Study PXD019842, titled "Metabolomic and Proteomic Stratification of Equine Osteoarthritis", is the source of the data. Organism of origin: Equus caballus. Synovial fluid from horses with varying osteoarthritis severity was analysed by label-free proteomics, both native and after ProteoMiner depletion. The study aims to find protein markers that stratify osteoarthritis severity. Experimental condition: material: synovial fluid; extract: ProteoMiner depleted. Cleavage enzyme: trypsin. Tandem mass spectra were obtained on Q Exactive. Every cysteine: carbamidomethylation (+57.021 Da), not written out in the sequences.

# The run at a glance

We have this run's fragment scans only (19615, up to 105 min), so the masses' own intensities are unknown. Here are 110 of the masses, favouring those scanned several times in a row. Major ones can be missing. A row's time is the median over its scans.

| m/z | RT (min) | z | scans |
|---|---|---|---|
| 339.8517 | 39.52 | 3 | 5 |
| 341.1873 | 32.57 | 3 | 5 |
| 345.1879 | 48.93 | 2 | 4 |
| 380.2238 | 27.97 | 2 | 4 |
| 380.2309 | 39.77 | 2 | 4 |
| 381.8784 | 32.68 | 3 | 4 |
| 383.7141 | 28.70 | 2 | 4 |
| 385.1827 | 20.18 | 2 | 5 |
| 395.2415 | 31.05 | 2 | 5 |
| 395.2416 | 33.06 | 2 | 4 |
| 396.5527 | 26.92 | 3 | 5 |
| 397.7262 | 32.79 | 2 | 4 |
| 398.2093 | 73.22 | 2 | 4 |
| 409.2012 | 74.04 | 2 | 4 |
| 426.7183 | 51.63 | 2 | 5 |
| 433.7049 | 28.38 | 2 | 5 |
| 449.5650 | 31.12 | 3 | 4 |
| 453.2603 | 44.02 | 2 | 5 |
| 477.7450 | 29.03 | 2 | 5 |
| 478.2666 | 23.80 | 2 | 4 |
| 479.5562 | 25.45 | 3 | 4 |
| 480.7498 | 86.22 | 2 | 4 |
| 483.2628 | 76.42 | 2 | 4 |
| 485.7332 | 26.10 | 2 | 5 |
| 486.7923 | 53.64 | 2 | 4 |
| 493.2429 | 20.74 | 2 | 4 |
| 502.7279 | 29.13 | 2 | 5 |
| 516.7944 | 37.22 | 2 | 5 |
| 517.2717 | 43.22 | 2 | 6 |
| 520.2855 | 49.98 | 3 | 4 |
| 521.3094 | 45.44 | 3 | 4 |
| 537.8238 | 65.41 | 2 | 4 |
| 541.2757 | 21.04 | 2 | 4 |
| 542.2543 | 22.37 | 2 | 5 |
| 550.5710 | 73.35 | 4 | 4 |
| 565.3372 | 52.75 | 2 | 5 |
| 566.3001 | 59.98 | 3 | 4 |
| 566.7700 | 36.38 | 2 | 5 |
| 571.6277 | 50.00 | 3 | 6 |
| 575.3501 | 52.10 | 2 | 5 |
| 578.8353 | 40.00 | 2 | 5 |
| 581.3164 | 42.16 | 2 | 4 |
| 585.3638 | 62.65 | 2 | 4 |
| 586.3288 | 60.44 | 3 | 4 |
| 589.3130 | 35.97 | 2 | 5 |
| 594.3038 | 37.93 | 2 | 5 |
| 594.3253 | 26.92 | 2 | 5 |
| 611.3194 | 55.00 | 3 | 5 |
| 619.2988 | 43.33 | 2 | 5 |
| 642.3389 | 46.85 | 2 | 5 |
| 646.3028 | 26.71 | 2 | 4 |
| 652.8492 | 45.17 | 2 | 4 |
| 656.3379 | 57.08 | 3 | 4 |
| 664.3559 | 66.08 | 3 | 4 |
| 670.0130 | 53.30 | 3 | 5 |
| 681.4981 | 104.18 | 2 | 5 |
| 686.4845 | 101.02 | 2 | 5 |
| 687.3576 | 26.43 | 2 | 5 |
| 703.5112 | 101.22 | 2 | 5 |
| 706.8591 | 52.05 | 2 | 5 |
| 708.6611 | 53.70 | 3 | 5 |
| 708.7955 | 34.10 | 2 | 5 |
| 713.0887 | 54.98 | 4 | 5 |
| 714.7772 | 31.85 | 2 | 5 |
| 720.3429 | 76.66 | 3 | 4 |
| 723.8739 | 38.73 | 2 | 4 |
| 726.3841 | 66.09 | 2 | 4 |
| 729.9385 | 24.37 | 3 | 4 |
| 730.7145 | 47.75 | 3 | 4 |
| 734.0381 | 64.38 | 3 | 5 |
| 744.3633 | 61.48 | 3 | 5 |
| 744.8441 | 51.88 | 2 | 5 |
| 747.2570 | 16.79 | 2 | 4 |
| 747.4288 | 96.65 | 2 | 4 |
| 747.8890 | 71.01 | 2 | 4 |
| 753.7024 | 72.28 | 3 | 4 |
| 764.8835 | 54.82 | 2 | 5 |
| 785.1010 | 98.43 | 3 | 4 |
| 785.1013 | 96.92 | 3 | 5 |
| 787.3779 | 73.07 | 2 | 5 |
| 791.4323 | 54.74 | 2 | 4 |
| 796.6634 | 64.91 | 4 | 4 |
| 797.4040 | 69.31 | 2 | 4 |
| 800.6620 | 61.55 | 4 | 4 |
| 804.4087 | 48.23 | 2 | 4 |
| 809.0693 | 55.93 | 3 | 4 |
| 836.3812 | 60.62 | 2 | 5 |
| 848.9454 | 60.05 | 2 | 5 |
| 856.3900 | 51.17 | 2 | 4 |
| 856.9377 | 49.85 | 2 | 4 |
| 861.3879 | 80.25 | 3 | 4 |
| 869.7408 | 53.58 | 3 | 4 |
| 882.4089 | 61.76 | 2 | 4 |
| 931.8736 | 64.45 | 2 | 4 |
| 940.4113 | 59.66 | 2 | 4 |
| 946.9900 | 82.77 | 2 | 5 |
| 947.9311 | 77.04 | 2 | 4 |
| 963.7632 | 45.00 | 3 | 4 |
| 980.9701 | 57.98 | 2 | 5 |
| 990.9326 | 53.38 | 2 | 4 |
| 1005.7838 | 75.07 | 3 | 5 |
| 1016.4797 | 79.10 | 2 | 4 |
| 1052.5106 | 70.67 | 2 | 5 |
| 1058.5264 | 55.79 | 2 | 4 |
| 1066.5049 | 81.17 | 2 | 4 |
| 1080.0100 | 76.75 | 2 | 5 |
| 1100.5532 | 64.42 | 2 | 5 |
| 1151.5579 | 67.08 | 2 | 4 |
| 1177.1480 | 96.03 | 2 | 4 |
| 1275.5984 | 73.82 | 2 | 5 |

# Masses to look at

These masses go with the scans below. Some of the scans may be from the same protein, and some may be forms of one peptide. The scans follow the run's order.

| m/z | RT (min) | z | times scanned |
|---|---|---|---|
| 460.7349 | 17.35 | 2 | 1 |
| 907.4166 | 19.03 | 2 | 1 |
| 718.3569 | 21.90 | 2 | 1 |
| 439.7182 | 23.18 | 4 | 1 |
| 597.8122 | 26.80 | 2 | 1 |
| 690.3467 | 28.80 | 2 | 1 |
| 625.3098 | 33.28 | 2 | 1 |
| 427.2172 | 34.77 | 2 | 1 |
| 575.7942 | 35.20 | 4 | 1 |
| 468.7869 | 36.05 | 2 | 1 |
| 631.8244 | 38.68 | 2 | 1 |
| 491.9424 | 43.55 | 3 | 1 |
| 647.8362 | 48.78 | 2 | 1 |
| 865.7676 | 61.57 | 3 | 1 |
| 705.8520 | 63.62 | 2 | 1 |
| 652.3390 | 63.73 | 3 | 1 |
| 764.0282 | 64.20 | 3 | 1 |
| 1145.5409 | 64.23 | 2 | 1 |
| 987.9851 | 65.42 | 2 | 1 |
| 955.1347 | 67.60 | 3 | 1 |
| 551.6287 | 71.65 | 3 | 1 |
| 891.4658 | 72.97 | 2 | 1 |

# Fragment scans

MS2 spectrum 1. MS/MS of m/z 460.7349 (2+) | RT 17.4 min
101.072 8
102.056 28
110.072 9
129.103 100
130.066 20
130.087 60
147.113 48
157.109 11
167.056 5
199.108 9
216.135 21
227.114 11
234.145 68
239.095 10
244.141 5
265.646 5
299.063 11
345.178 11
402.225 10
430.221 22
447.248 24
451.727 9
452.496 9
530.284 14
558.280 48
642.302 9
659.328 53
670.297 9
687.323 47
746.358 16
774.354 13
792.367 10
Explained peaks:
147.113: y1
234.145: y2
244.141: b2
430.221: b3
558.280: b4
687.323: b5
774.354: b6
129.103: y1-H2O
130.087: y1-NH3
216.135: y2-H2O
345.178: y3-H2O
227.114: b2-NH3
670.297: b5-NH3
402.225: a3
530.284: a4
659.328: a5
746.358: a6
451.727: precursor-H2O²⁺
101.072: imm(Q)
102.056: imm(E)
Proposed peptide: RSWQESK
Certainty: confident
Lower-ranked matches: -

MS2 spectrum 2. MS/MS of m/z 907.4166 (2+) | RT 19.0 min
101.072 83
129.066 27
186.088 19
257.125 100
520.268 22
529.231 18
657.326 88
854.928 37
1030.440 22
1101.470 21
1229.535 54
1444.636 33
Explained peaks:
520.268: y4
657.326: y5
1030.440: y8
1101.470: y9
1229.535: y11
1444.636: y13
129.066: b2
257.125: b3
101.072: a2
186.088: internal GQ
Proposed peptide: AGQLSQGAAEEDHGCRK
Certainty: confident
Lower-ranked matches: -

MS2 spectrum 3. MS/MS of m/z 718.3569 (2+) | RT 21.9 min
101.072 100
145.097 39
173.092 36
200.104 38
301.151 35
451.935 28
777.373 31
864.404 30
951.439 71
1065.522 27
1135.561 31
Explained peaks:
777.373: y8
864.404: y9
951.439: y10
1135.561: y12
173.092: b2
301.151: b3
145.097: a2
200.104: internal AQ
101.072: imm(Q)
Proposed peptide: TAQALSSGAGSQETK
Certainty: probable
Lower-ranked matches: -

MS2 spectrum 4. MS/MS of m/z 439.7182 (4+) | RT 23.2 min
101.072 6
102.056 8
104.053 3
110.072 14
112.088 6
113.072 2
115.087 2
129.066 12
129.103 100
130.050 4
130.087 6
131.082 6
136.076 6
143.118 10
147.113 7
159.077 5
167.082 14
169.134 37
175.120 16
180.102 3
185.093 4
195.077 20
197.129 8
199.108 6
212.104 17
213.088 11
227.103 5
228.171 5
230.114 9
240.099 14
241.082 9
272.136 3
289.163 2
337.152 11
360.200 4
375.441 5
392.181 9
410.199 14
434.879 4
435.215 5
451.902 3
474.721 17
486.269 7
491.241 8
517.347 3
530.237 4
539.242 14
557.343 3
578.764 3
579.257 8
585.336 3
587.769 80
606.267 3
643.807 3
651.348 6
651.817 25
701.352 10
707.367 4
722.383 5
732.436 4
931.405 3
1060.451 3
Explained peaks:
175.120: y1
289.163: y2
360.200: y3
491.241: y4
606.267: y5
410.199: y7²⁺
474.721: y8²⁺
539.242: y9²⁺
587.769: y10²⁺
392.181: y10³⁺
651.817: y11²⁺
434.879: y11³⁺
701.352: y12²⁺
375.441: y13⁴⁺
272.136: y2-NH3
931.405: y8-NH3
1060.451: y9-NH3
530.237: y9-H2O²⁺
578.764: y10-H2O²⁺
579.257: y10-NH3²⁺
240.099: b2-H2O
241.082: b2-NH3
337.152: b3-H2O
101.072: a1
230.114: a2
435.215: precursor-H2O⁴⁺
169.134: internal PV-CO
197.129: internal PV
199.108: internal EP-CO
227.103: internal EP
228.171: internal VK
102.056: imm(E)
104.053: imm(M)
112.088: imm(R-NH3)
Proposed peptide: QEPVKPEEGRDMANR
Certainty: confident
Lower-ranked matches: -

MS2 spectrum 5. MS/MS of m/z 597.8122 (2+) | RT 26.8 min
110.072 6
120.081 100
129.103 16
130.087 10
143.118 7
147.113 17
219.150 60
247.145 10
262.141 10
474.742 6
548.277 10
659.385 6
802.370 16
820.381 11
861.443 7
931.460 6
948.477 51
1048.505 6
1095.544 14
Explained peaks:
147.113: y1
262.141: y2
659.385: y5
861.443: y7
948.477: y8
474.742: y8²⁺
1095.544: y9
548.277: y9²⁺
247.145: b2
1048.505: b9
129.103: y1-H2O
130.087: y1-NH3
219.150: a2
120.081: imm(F)
Proposed peptide: VFSSDRLQDK
Certainty: confident
Lower-ranked matches: -

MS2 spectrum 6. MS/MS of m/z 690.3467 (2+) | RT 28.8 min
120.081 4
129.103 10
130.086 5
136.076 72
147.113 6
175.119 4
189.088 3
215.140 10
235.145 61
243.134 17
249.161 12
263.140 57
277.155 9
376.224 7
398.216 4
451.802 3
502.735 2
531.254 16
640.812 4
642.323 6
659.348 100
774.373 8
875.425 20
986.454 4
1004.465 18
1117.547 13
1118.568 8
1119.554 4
Explained peaks:
147.113: y1
659.348: y6
774.373: y7
875.425: y8
1004.465: y9
502.735: y9²⁺
1117.547: y10
640.812: y11²⁺
263.140: b2
376.224: b3
129.103: y1-H2O
130.086: y1-NH3
642.323: y6-NH3
986.454: y9-H2O
235.145: a2
215.140: internal LE-CO
243.134: internal LE
249.161: internal YL-CO
277.155: internal YL
398.216: internal PSGR
136.076: imm(Y)
Proposed peptide: VYLETDPSGRDK
Certainty: confident
Lower-ranked matches: -

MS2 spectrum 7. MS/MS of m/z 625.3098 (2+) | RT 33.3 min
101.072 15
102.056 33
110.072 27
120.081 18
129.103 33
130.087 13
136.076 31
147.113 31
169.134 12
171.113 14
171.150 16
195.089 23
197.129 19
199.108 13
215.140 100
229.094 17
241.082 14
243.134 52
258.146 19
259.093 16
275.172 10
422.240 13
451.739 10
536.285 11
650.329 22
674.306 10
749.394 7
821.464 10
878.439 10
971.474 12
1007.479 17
Explained peaks:
147.113: y1
275.172: y2
422.240: y3
536.285: y4
650.329: y5
749.394: y6
878.439: y7
1007.479: y8
243.134: b2
129.103: y1-H2O
130.087: y1-NH3
258.146: y2-NH3
215.140: a2
229.094: internal NN
241.082: internal EE-H2O
259.093: internal EE
101.072: imm(Q)
102.056: imm(E)
120.081: imm(F)
Proposed peptide: LEEEVNNFQK
Certainty: confident
Lower-ranked matches: -

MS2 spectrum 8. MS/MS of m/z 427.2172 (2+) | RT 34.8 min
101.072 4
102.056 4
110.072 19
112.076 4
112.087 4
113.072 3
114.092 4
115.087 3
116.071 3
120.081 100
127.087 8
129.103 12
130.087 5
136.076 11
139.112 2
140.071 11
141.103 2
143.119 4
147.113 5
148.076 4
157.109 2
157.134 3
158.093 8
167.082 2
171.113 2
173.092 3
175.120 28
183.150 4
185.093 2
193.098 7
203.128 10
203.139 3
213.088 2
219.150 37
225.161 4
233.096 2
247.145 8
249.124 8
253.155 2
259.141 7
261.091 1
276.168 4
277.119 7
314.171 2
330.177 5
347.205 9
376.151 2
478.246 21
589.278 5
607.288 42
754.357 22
Explained peaks:
175.120: y1
276.168: y2
347.205: y3
478.246: y4
607.288: y5
754.357: y6
247.145: b2
157.109: y1-H2O
158.093: y1-NH3
259.141: y2-NH3
330.177: y3-NH3
589.278: y5-H2O
219.150: a2
173.092: internal AT
233.096: internal EM-CO
249.124: internal FE-CO
261.091: internal EM
277.119: internal FE
102.056: imm(E)
112.087: imm(R-NH3)
120.081: imm(F)
Proposed peptide: VFEMATR
Certainty: confident
Lower-ranked matches: -

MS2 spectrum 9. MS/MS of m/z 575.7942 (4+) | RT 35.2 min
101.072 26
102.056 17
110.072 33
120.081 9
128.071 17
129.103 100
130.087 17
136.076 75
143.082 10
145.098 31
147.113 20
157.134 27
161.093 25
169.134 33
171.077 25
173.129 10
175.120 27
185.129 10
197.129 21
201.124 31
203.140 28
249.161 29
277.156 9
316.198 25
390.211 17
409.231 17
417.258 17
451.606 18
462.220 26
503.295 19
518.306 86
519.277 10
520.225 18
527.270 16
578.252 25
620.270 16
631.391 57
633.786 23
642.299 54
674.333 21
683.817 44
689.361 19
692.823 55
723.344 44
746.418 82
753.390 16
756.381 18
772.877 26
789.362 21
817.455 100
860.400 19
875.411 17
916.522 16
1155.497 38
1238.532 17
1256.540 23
Explained peaks:
147.113: y1
417.258: y3
518.306: y4
631.391: y5
316.198: y5²⁺
746.418: y6
817.455: y7
409.231: y7²⁺
916.522: y8
527.270: b10²⁺
642.299: b12²⁺
692.823: b13²⁺
462.220: b13³⁺
129.103: y1-H2O
130.087: y1-NH3
633.786: b12-NH3²⁺
683.817: b13-H2O²⁺
Proposed peptide: KPVLRDGDGDDDTVADITNRK
Certainty: probable
Lower-ranked matches: -

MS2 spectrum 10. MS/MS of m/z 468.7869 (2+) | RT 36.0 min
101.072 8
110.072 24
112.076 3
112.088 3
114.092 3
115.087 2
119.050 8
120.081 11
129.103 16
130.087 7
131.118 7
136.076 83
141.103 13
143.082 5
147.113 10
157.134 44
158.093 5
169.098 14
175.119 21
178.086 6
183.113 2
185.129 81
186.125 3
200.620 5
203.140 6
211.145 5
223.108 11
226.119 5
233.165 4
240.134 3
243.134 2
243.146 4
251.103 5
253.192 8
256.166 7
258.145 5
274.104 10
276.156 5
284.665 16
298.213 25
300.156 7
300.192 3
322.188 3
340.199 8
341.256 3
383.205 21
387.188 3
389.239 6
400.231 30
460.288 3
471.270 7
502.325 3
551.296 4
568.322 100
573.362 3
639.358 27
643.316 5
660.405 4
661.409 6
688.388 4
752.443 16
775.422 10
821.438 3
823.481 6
Explained peaks:
175.119: y1
400.231: y4
471.270: y5
568.322: y6
284.665: y6²⁺
639.358: y7
752.443: y8
823.481: y9
185.129: b2
298.213: b3
158.093: y1-NH3
383.205: y4-NH3
551.296: y6-NH3
157.134: a2
141.103: internal AP-CO
169.098: internal AP
226.119: internal APG
240.134: internal APA
256.166: internal ALA
112.088: imm(R-NH3)
Proposed peptide: LALAPAPGAR
Certainty: confident
Lower-ranked matches: -

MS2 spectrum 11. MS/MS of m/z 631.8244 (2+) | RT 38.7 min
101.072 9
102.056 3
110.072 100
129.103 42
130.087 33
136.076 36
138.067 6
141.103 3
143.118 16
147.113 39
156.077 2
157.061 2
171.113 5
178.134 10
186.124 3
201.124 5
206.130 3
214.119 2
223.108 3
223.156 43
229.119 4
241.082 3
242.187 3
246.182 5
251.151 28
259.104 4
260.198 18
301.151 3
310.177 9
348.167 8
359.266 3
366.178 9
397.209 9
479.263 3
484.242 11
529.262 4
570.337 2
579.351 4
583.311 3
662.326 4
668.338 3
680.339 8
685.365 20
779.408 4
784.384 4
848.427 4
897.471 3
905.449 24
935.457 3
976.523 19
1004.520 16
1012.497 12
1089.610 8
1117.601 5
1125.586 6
Explained peaks:
147.113: y1
310.177: y2
397.209: y3
484.242: y4
583.311: y5
784.384: y7
897.471: y8
1012.497: y9
1125.586: y10
251.151: b2
366.178: b3
479.263: b4
680.339: b6
779.408: b7
129.103: y1-H2O
130.087: y1-NH3
348.167: b3-H2O
662.326: b6-H2O
848.427: b8-H2O
935.457: b9-H2O
223.156: a2
186.124: internal NV-CO
201.124: internal LS
214.119: internal NV
229.119: internal LD
301.151: internal SNV
110.072: imm(H)
136.076: imm(Y)
Proposed peptide: HLDLSNVSSYK
Certainty: confident
Lower-ranked matches: -
Likely also present: RTIAQDYGVLK, charge 2, m/z 632.36; its peaks: y2 260.198, y3 359.266, b5 570.337, y5 579.351, b6 685.365, b8 905.449, b9 1004.520, b10 1117.601

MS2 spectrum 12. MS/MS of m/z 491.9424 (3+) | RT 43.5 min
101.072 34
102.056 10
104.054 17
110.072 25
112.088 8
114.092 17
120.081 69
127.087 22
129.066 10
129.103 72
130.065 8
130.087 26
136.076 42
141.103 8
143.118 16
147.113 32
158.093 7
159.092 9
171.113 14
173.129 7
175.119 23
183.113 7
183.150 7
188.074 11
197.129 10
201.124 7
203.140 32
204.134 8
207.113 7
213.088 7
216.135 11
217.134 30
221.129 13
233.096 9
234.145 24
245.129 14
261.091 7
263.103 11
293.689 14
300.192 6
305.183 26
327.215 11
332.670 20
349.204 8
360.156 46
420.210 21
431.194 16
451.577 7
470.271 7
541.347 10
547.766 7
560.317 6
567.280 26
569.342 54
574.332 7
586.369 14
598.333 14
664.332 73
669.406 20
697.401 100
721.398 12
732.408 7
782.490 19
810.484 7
Explained peaks:
147.113: y1
234.145: y2
305.183: y3
420.210: y4
567.280: y5
664.332: y6
332.670: y6²⁺
171.113: b2
327.215: b3
569.342: b5
697.401: b6
349.204: b6²⁺
810.484: b7
129.103: y1-H2O
130.087: y1-NH3
216.135: y2-H2O
143.118: a2
541.347: a5
669.406: a6
782.490: a7
217.134: internal PF-CO
245.129: internal PF
263.103: internal FD
360.156: internal PFD
431.194: internal PFDA
470.271: internal ARIE
101.072: imm(Q)
102.056: imm(E)
112.088: imm(R-NH3)
120.081: imm(F)
Proposed peptide: VARIEQIPFDASK
Certainty: confident
Lower-ranked matches: -

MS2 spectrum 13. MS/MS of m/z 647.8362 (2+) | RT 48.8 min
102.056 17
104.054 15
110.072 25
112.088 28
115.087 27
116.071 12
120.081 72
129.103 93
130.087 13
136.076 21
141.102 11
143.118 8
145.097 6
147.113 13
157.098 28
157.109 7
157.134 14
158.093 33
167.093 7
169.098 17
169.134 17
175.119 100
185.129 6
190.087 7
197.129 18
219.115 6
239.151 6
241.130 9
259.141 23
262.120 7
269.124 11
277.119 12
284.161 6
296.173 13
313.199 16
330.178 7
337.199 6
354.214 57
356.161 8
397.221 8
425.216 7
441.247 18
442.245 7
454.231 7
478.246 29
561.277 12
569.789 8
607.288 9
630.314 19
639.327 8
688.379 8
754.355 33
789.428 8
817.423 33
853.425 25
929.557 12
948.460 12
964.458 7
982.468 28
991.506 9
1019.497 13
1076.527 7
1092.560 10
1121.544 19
Relative to scan 8, this peptide measures about 441.24 Da heavier. The peaks in common include scan 8's y1, y4, y5 and y6. Moved by the same mass: that scan's b2 to 688.379 (b6 here).
Explained peaks:
175.119: y1
478.246: y4
607.288: y5
754.355: y6
853.425: y7
982.468: y8
569.789: y9²⁺
157.098: b2
313.199: b3
442.245: b4
688.379: b6
817.423: b7
948.460: b8
1019.497: b9
157.109: y1-H2O
158.093: y1-NH3
259.141: y2-NH3
330.178: y3-NH3
964.458: y8-H2O
1121.544: y9-NH3
561.277: y9-NH3²⁺
296.173: b3-NH3
425.216: b4-NH3
129.103: a2
789.428: a7
991.506: a9
639.327: precursor-NH3²⁺
277.119: internal FE
102.056: imm(E)
104.054: imm(M)
112.088: imm(R-NH3)
120.081: imm(F)
Proposed peptide: GVREVFEMATR
Certainty: confident
Lower-ranked matches: -

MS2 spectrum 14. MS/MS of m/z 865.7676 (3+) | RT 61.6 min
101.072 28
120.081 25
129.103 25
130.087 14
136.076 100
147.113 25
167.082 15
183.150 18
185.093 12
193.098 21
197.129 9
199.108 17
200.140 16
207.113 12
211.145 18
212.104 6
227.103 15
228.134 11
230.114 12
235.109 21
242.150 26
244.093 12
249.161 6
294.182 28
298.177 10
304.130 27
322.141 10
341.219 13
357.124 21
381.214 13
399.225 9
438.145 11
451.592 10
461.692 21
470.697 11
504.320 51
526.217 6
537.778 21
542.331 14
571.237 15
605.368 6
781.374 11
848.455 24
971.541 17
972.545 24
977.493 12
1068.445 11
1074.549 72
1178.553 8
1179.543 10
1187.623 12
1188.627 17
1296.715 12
Explained peaks:
147.113: y1
294.182: y2
504.320: y4
605.368: y5
848.455: y8
977.493: y9
1074.549: y10
537.778: y10²⁺
1068.445: b9
129.103: y1-H2O
130.087: y1-NH3
357.124: b3-NH3
101.072: a1
183.150: internal LP-CO
199.108: internal TP
200.140: internal QV-CO
211.145: internal LP
212.104: internal TQ-H2O
227.103: internal PE
228.134: internal QV
230.114: internal TQ
242.150: internal QI
244.093: internal EGG
341.219: internal IQV
571.237: internal PEGGET
120.081: imm(F)
136.076: imm(Y)
Proposed peptide: QMNYSTNTQIQVLPEGGETPIFK
Certainty: probable
Lower-ranked matches: -

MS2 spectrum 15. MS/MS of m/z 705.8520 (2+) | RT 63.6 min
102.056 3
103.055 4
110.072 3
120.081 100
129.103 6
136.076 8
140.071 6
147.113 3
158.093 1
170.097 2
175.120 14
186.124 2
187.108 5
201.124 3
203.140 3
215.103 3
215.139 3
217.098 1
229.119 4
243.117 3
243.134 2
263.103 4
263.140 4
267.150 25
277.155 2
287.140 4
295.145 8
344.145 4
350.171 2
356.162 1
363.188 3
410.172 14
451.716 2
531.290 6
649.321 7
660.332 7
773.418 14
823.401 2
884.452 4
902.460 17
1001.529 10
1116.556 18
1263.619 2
Explained peaks:
175.120: y1
531.290: y4
660.332: y5
773.418: y6
902.460: y7
1001.529: y8
1116.556: y9
1263.619: y10
295.145: b2
410.172: b3
158.093: y1-NH3
287.140: y2-NH3
884.452: y7-H2O
267.150: a2
187.108: internal DV-CO
201.124: internal VE-CO
215.103: internal DV
215.139: internal EL-CO
229.119: internal VE
243.134: internal EL
263.103: internal FD
344.145: internal DVE
102.056: imm(E)
120.081: imm(F)
Proposed peptide: FFDVELENLER
Certainty: confident
Lower-ranked matches: -

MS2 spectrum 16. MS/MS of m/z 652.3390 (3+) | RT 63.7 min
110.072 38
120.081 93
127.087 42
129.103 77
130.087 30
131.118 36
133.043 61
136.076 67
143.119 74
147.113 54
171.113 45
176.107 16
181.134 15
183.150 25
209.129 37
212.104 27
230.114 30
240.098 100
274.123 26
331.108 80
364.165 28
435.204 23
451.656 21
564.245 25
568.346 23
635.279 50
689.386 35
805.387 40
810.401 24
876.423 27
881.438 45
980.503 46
Explained peaks:
147.113: y1
364.165: y3
435.204: y4
564.245: y5
635.279: y6
805.387: y8
876.423: y9
810.401: b7
881.438: b8
980.503: b9
129.103: y1-H2O
130.087: y1-NH3
110.072: imm(H)
133.043: imm(C(cam))
Proposed peptide: LDLHTTEAVVAGIAEACGK
Certainty: confident
Lower-ranked matches: -

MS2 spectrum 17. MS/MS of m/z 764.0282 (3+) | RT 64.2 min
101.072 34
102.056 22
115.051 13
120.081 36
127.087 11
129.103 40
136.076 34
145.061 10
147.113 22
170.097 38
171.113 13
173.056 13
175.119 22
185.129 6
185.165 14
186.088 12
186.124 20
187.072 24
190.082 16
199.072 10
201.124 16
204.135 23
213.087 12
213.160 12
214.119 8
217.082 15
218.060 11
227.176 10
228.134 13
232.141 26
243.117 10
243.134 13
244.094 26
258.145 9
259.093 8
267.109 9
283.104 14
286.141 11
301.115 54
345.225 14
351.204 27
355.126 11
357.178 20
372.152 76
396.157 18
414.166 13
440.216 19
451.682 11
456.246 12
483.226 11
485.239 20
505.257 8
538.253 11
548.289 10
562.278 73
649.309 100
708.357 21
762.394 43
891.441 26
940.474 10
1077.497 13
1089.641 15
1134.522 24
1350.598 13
Explained peaks:
175.119: y1
232.141: y2
345.225: y3
505.257: y4
562.278: y5
649.309: y6
762.394: y7
891.441: y8
1077.497: y10
1134.522: y11
1350.598: y13
173.056: b2
301.115: b3
372.152: b4
485.239: b5
940.474: b9
283.104: b3-H2O
355.126: b4-NH3
145.061: a2
115.051: internal GG
171.113: internal LG
185.129: internal AI
186.088: internal GQ
186.124: internal NV-CO
187.072: internal EG
199.072: internal SE-H2O
201.124: internal LS
214.119: internal NV
217.082: internal SE
218.060: internal GC
227.176: internal IL
243.134: internal LE
244.094: internal EN
258.145: internal LSG
259.093: internal EE
357.178: internal LEN
456.246: internal LENV
101.072: imm(Q)
102.056: imm(E)
Proposed peptide: DGQAILENVSEGGEELSGCLGR
Certainty: confident
Lower-ranked matches: -

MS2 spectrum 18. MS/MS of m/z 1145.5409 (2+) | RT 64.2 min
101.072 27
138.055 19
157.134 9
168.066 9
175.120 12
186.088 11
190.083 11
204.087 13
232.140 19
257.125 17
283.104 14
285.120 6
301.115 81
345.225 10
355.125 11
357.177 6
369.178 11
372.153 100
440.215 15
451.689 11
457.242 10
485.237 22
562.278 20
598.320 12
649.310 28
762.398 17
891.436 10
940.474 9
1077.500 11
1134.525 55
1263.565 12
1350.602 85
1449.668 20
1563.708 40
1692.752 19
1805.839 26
The same neutral mass as scan 17, in a different charge state and at about the same time. The peaks in common include that scan's y3, y5, y6, y7, y8, y10, y11 and y13.
Explained peaks:
175.120: y1
232.140: y2
345.225: y3
562.278: y5
649.310: y6
762.398: y7
891.436: y8
1077.500: y10
1134.525: y11
1263.565: y12
1350.602: y13
1449.668: y14
1563.708: y15
1692.752: y16
1805.839: y17
301.115: b3
372.153: b4
485.237: b5
598.320: b6
940.474: b9
283.104: b3-H2O
355.125: b4-NH3
457.242: a5
186.088: internal GQ
257.125: internal GQA
357.177: internal LEN
101.072: imm(Q)
Proposed peptide: DGQAILENVSEGGEELSGCLGR
Certainty: confident
Lower-ranked matches: -

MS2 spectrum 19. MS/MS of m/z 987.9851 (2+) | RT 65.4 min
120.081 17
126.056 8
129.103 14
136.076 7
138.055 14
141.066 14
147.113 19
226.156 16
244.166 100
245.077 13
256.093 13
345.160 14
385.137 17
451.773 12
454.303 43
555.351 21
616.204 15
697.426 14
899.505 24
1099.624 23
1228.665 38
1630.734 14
Explained peaks:
147.113: y1
244.166: y2
454.303: y4
555.351: y5
697.426: y7
899.505: y9
1099.624: y11
1228.665: y12
129.103: y1-H2O
226.156: y2-H2O
141.066: b2-H2O
256.093: b3-H2O
385.137: b4-H2O
616.204: b6-H2O
245.077: internal DE
345.160: internal CAI
Proposed peptide: GTDECAIESIAMAATPIPK
Certainty: probable
Lower-ranked matches: -

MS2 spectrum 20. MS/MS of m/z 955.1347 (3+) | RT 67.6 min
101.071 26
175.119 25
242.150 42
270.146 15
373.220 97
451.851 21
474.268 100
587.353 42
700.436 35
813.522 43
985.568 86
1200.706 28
Explained peaks:
175.119: y1
373.220: y3
474.268: y4
587.353: y5
700.436: y6
813.522: y7
985.568: y9
270.146: b3-H2O
242.150: internal LQ
101.071: imm(Q)
Proposed peptide: SSLQYSSPAPDGCGEQTLGDLLLTPTR
Certainty: probable
Lower-ranked matches: -

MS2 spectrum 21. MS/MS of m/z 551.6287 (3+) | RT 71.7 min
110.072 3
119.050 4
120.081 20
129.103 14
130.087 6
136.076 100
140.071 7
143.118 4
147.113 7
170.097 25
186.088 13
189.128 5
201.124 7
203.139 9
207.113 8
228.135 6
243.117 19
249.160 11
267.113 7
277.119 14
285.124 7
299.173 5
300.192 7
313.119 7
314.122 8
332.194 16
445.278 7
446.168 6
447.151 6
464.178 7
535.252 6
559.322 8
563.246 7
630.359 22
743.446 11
Explained peaks:
147.113: y1
332.194: y3
445.278: y4
559.322: y5
630.359: y6
743.446: y7
186.088: b2
464.178: b4
563.246: b5
129.103: y1-H2O
130.087: y1-NH3
446.168: b4-H2O
447.151: b4-NH3
535.252: a5
228.135: internal NI
299.173: internal LAN
136.076: imm(Y)
Proposed peptide: QGYDVIAYLANIGQK
Certainty: confident
Lower-ranked matches: -

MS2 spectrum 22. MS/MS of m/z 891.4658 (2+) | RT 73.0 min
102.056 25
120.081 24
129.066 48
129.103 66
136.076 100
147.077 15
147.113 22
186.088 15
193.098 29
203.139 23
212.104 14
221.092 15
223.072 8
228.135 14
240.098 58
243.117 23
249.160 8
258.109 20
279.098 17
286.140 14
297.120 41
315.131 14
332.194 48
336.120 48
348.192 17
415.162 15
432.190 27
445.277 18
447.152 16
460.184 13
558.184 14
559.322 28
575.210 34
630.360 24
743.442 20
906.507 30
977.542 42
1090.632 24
Relative to scan 21, the neutral mass is about 129.05 Da heavier. Recurring here: that scan's y1, y3, y4, y5, y6 and y7.
Explained peaks:
147.113: y1
332.194: y3
445.277: y4
559.322: y5
630.360: y6
743.442: y7
906.507: y8
977.542: y9
1090.632: y10
258.109: b2
315.131: b3
129.103: y1-H2O
240.098: b2-H2O
297.120: b3-H2O
460.184: b4-H2O
575.210: b5-H2O
102.056: a1
186.088: internal QG
193.098: internal GY-CO
221.092: internal GY
228.135: internal NI
279.098: internal YD
336.120: internal GYD
348.192: internal IAY
136.076: imm(Y)
Proposed peptide: EQGYDVIAYLANIGQK
Certainty: confident
Lower-ranked matches: -

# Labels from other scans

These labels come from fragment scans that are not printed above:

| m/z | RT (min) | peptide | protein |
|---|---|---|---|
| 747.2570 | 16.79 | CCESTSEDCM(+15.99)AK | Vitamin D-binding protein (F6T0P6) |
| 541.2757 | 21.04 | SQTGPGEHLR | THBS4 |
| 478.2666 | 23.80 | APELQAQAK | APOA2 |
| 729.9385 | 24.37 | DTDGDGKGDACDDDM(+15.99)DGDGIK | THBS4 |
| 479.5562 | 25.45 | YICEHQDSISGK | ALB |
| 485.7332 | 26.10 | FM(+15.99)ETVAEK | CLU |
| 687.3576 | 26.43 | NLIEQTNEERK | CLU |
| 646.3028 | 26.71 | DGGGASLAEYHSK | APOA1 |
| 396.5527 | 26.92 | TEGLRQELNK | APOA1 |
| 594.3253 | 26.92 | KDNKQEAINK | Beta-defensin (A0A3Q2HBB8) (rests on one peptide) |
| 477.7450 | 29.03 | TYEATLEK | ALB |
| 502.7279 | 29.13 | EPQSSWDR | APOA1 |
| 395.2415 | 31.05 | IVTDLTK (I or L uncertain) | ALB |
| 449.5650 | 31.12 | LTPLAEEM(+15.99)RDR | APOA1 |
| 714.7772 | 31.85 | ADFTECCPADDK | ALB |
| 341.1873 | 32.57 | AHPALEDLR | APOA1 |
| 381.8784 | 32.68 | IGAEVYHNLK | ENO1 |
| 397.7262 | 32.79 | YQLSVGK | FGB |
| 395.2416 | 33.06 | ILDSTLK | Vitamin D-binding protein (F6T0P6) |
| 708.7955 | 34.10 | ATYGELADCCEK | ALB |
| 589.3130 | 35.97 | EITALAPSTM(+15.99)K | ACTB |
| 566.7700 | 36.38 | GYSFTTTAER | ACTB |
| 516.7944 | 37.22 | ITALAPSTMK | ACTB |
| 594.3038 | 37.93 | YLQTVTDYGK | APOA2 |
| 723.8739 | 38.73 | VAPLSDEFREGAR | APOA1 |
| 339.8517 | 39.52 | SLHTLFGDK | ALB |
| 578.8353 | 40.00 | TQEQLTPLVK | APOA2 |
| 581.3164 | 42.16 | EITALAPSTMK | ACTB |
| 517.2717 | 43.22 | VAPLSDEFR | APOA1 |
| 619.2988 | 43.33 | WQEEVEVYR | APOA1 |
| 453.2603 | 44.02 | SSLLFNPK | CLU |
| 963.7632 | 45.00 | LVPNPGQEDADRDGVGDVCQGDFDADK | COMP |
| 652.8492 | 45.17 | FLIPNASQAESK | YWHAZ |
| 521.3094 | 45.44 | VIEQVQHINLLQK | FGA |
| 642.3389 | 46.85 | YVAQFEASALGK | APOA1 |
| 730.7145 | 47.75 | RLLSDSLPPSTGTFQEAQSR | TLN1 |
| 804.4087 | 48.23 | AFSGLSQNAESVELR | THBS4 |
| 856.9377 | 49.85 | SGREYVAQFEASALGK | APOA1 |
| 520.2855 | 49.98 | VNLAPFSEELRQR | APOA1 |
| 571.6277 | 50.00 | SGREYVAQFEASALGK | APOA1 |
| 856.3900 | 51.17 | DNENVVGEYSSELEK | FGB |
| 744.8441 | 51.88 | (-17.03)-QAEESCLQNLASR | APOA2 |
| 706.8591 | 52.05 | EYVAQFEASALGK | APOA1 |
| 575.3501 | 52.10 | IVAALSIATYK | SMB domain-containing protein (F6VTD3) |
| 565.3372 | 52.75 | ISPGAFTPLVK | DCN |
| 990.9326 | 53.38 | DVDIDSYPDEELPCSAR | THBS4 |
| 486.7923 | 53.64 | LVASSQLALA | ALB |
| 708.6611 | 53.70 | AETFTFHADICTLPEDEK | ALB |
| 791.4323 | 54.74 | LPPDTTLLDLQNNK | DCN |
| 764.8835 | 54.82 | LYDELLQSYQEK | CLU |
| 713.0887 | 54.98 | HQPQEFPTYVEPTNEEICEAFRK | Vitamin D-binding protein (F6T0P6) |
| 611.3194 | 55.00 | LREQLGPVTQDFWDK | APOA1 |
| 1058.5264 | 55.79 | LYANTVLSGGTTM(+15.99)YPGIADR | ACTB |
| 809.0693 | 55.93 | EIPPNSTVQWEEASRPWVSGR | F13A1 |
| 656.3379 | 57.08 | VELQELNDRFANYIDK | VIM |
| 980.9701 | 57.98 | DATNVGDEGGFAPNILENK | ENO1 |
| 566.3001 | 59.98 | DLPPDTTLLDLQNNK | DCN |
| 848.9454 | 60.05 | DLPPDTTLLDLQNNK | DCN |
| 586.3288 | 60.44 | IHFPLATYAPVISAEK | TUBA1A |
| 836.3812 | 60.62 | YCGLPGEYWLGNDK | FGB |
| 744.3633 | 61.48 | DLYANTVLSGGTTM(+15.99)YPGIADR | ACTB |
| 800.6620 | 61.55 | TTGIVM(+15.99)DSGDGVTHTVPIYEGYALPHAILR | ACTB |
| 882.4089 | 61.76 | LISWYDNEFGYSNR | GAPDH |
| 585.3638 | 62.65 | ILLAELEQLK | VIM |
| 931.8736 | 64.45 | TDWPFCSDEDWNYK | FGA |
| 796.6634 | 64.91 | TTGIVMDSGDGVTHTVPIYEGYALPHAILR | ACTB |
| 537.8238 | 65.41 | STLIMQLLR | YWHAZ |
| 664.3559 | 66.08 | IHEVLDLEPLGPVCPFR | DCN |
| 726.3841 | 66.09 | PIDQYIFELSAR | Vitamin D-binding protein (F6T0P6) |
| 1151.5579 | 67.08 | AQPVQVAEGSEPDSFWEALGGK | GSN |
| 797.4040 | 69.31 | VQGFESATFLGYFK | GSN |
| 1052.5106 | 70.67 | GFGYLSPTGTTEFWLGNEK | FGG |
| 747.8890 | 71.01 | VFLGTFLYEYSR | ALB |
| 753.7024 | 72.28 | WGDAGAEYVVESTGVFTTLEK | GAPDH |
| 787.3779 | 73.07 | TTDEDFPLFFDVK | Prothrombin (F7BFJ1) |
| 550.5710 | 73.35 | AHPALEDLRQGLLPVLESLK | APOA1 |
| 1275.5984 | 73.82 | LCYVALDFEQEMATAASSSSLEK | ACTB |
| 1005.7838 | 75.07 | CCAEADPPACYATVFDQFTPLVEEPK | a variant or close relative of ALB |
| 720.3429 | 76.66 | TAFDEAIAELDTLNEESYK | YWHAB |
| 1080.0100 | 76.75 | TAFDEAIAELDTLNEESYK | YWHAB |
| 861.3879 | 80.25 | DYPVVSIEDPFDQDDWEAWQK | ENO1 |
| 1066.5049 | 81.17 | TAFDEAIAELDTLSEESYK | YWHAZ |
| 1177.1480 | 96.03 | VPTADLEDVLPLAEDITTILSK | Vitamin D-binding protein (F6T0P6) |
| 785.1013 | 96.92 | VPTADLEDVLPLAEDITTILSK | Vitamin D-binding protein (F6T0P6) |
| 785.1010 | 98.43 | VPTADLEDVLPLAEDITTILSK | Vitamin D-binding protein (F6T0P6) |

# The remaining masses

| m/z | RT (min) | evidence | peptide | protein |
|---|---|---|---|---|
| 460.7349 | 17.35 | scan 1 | RSWQESK | MRC2 |
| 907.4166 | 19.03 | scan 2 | AGQLSQGAAEEDHGCRK | MRC2 |
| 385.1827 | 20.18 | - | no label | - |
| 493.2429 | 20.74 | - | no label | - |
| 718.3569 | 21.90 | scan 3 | TAQALSSGAGSQETK | OXSR1 |
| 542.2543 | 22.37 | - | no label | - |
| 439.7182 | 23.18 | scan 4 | QEPVKPEEGRDMANR | RHOA |
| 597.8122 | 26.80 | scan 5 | VFSSDRLQDK | MRC2 |
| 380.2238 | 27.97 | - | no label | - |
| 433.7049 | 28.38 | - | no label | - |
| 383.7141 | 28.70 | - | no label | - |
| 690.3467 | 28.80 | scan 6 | VYLETDPSGRDK | SCIN |
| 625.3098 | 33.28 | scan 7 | LEEEVNNFQK | SEPTIN11 |
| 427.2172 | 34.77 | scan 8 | VFEMATR | RHOA |
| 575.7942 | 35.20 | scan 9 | KPVLRDGDGDDDTVADITNRK | SCIN |
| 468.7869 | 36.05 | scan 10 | LALAPAPGAR | RENBP |
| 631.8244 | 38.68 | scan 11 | HLDLSNVSSYK | PACSIN2 |
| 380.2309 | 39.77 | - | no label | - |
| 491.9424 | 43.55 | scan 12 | VARIEQIPFDASK | SCIN |
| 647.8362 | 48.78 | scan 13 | GVREVFEMATR | RHOA |
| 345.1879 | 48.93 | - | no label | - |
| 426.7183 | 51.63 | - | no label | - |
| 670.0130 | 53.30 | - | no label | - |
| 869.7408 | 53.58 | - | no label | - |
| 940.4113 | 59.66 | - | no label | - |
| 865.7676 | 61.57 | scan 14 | QMNYSTNTQIQVLPEGGETPIFK | SCIN |
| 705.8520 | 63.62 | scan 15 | FFDVELENLER | STK10 |
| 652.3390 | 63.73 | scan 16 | LDLHTTEAVVAGIAEACGK | GART |
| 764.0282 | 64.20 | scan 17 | DGQAILENVSEGGEELSGCLGR | RENBP |
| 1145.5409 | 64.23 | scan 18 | DGQAILENVSEGGEELSGCLGR | RENBP |
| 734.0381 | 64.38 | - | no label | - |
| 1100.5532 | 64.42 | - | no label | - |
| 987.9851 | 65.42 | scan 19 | GTDECAIESIAMAATPIPK | CTSC |
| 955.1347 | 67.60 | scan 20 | SSLQYSSPAPDGCGEQTLGDLLLTPTR | GART |
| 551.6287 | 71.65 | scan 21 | QGYDVIAYLANIGQK | ASS1 |
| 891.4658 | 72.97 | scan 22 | EQGYDVIAYLANIGQK | ASS1 |
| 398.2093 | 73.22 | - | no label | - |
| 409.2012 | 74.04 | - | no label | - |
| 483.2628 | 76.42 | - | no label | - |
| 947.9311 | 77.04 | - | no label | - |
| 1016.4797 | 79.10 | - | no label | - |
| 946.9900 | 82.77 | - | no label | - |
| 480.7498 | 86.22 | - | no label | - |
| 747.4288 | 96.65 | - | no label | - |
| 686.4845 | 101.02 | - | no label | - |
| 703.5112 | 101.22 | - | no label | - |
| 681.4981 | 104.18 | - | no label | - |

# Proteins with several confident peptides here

- Scans 1, 2 and 5: 3 peptides of C-type mannose receptor 2 (MRC2, F6SEM5). These scans cover residues 370-376, 476-492 and 654-663 of its 1456 residues.
- Scans 4, 8 and 13: 3 peptides of Ras homolog family member A (RHOA, A0A3Q2HPM2). These scans cover residues 164-178 and 194-204 of its 221 residues.
- Scans 6, 9, 12 and 14: 4 peptides of Scinderin (SCIN, A0A3Q2KS36). These scans cover residues 227-247, 319-341, 365-377 and 676-687 of its 714 residues.
- Scans 10, 17 and 18: 2 peptides of N-acylglucosamine 2-epimerase (RENBP, F7B0V7). These scans cover residues 231-252 and 411-420 of its 432 residues.
- Scans 16 and 20: 2 peptides of Trifunctional purine biosynthetic protein adenosine-3 (GART, F6UW37). These scans cover residues 551-569 and 642-668 of its 1018 residues.
- Scans 21 and 22: 2 peptides of Argininosuccinate synthase (ASS1, A0A3Q2HRU5). These scans cover residues 104-119 of its 490 residues.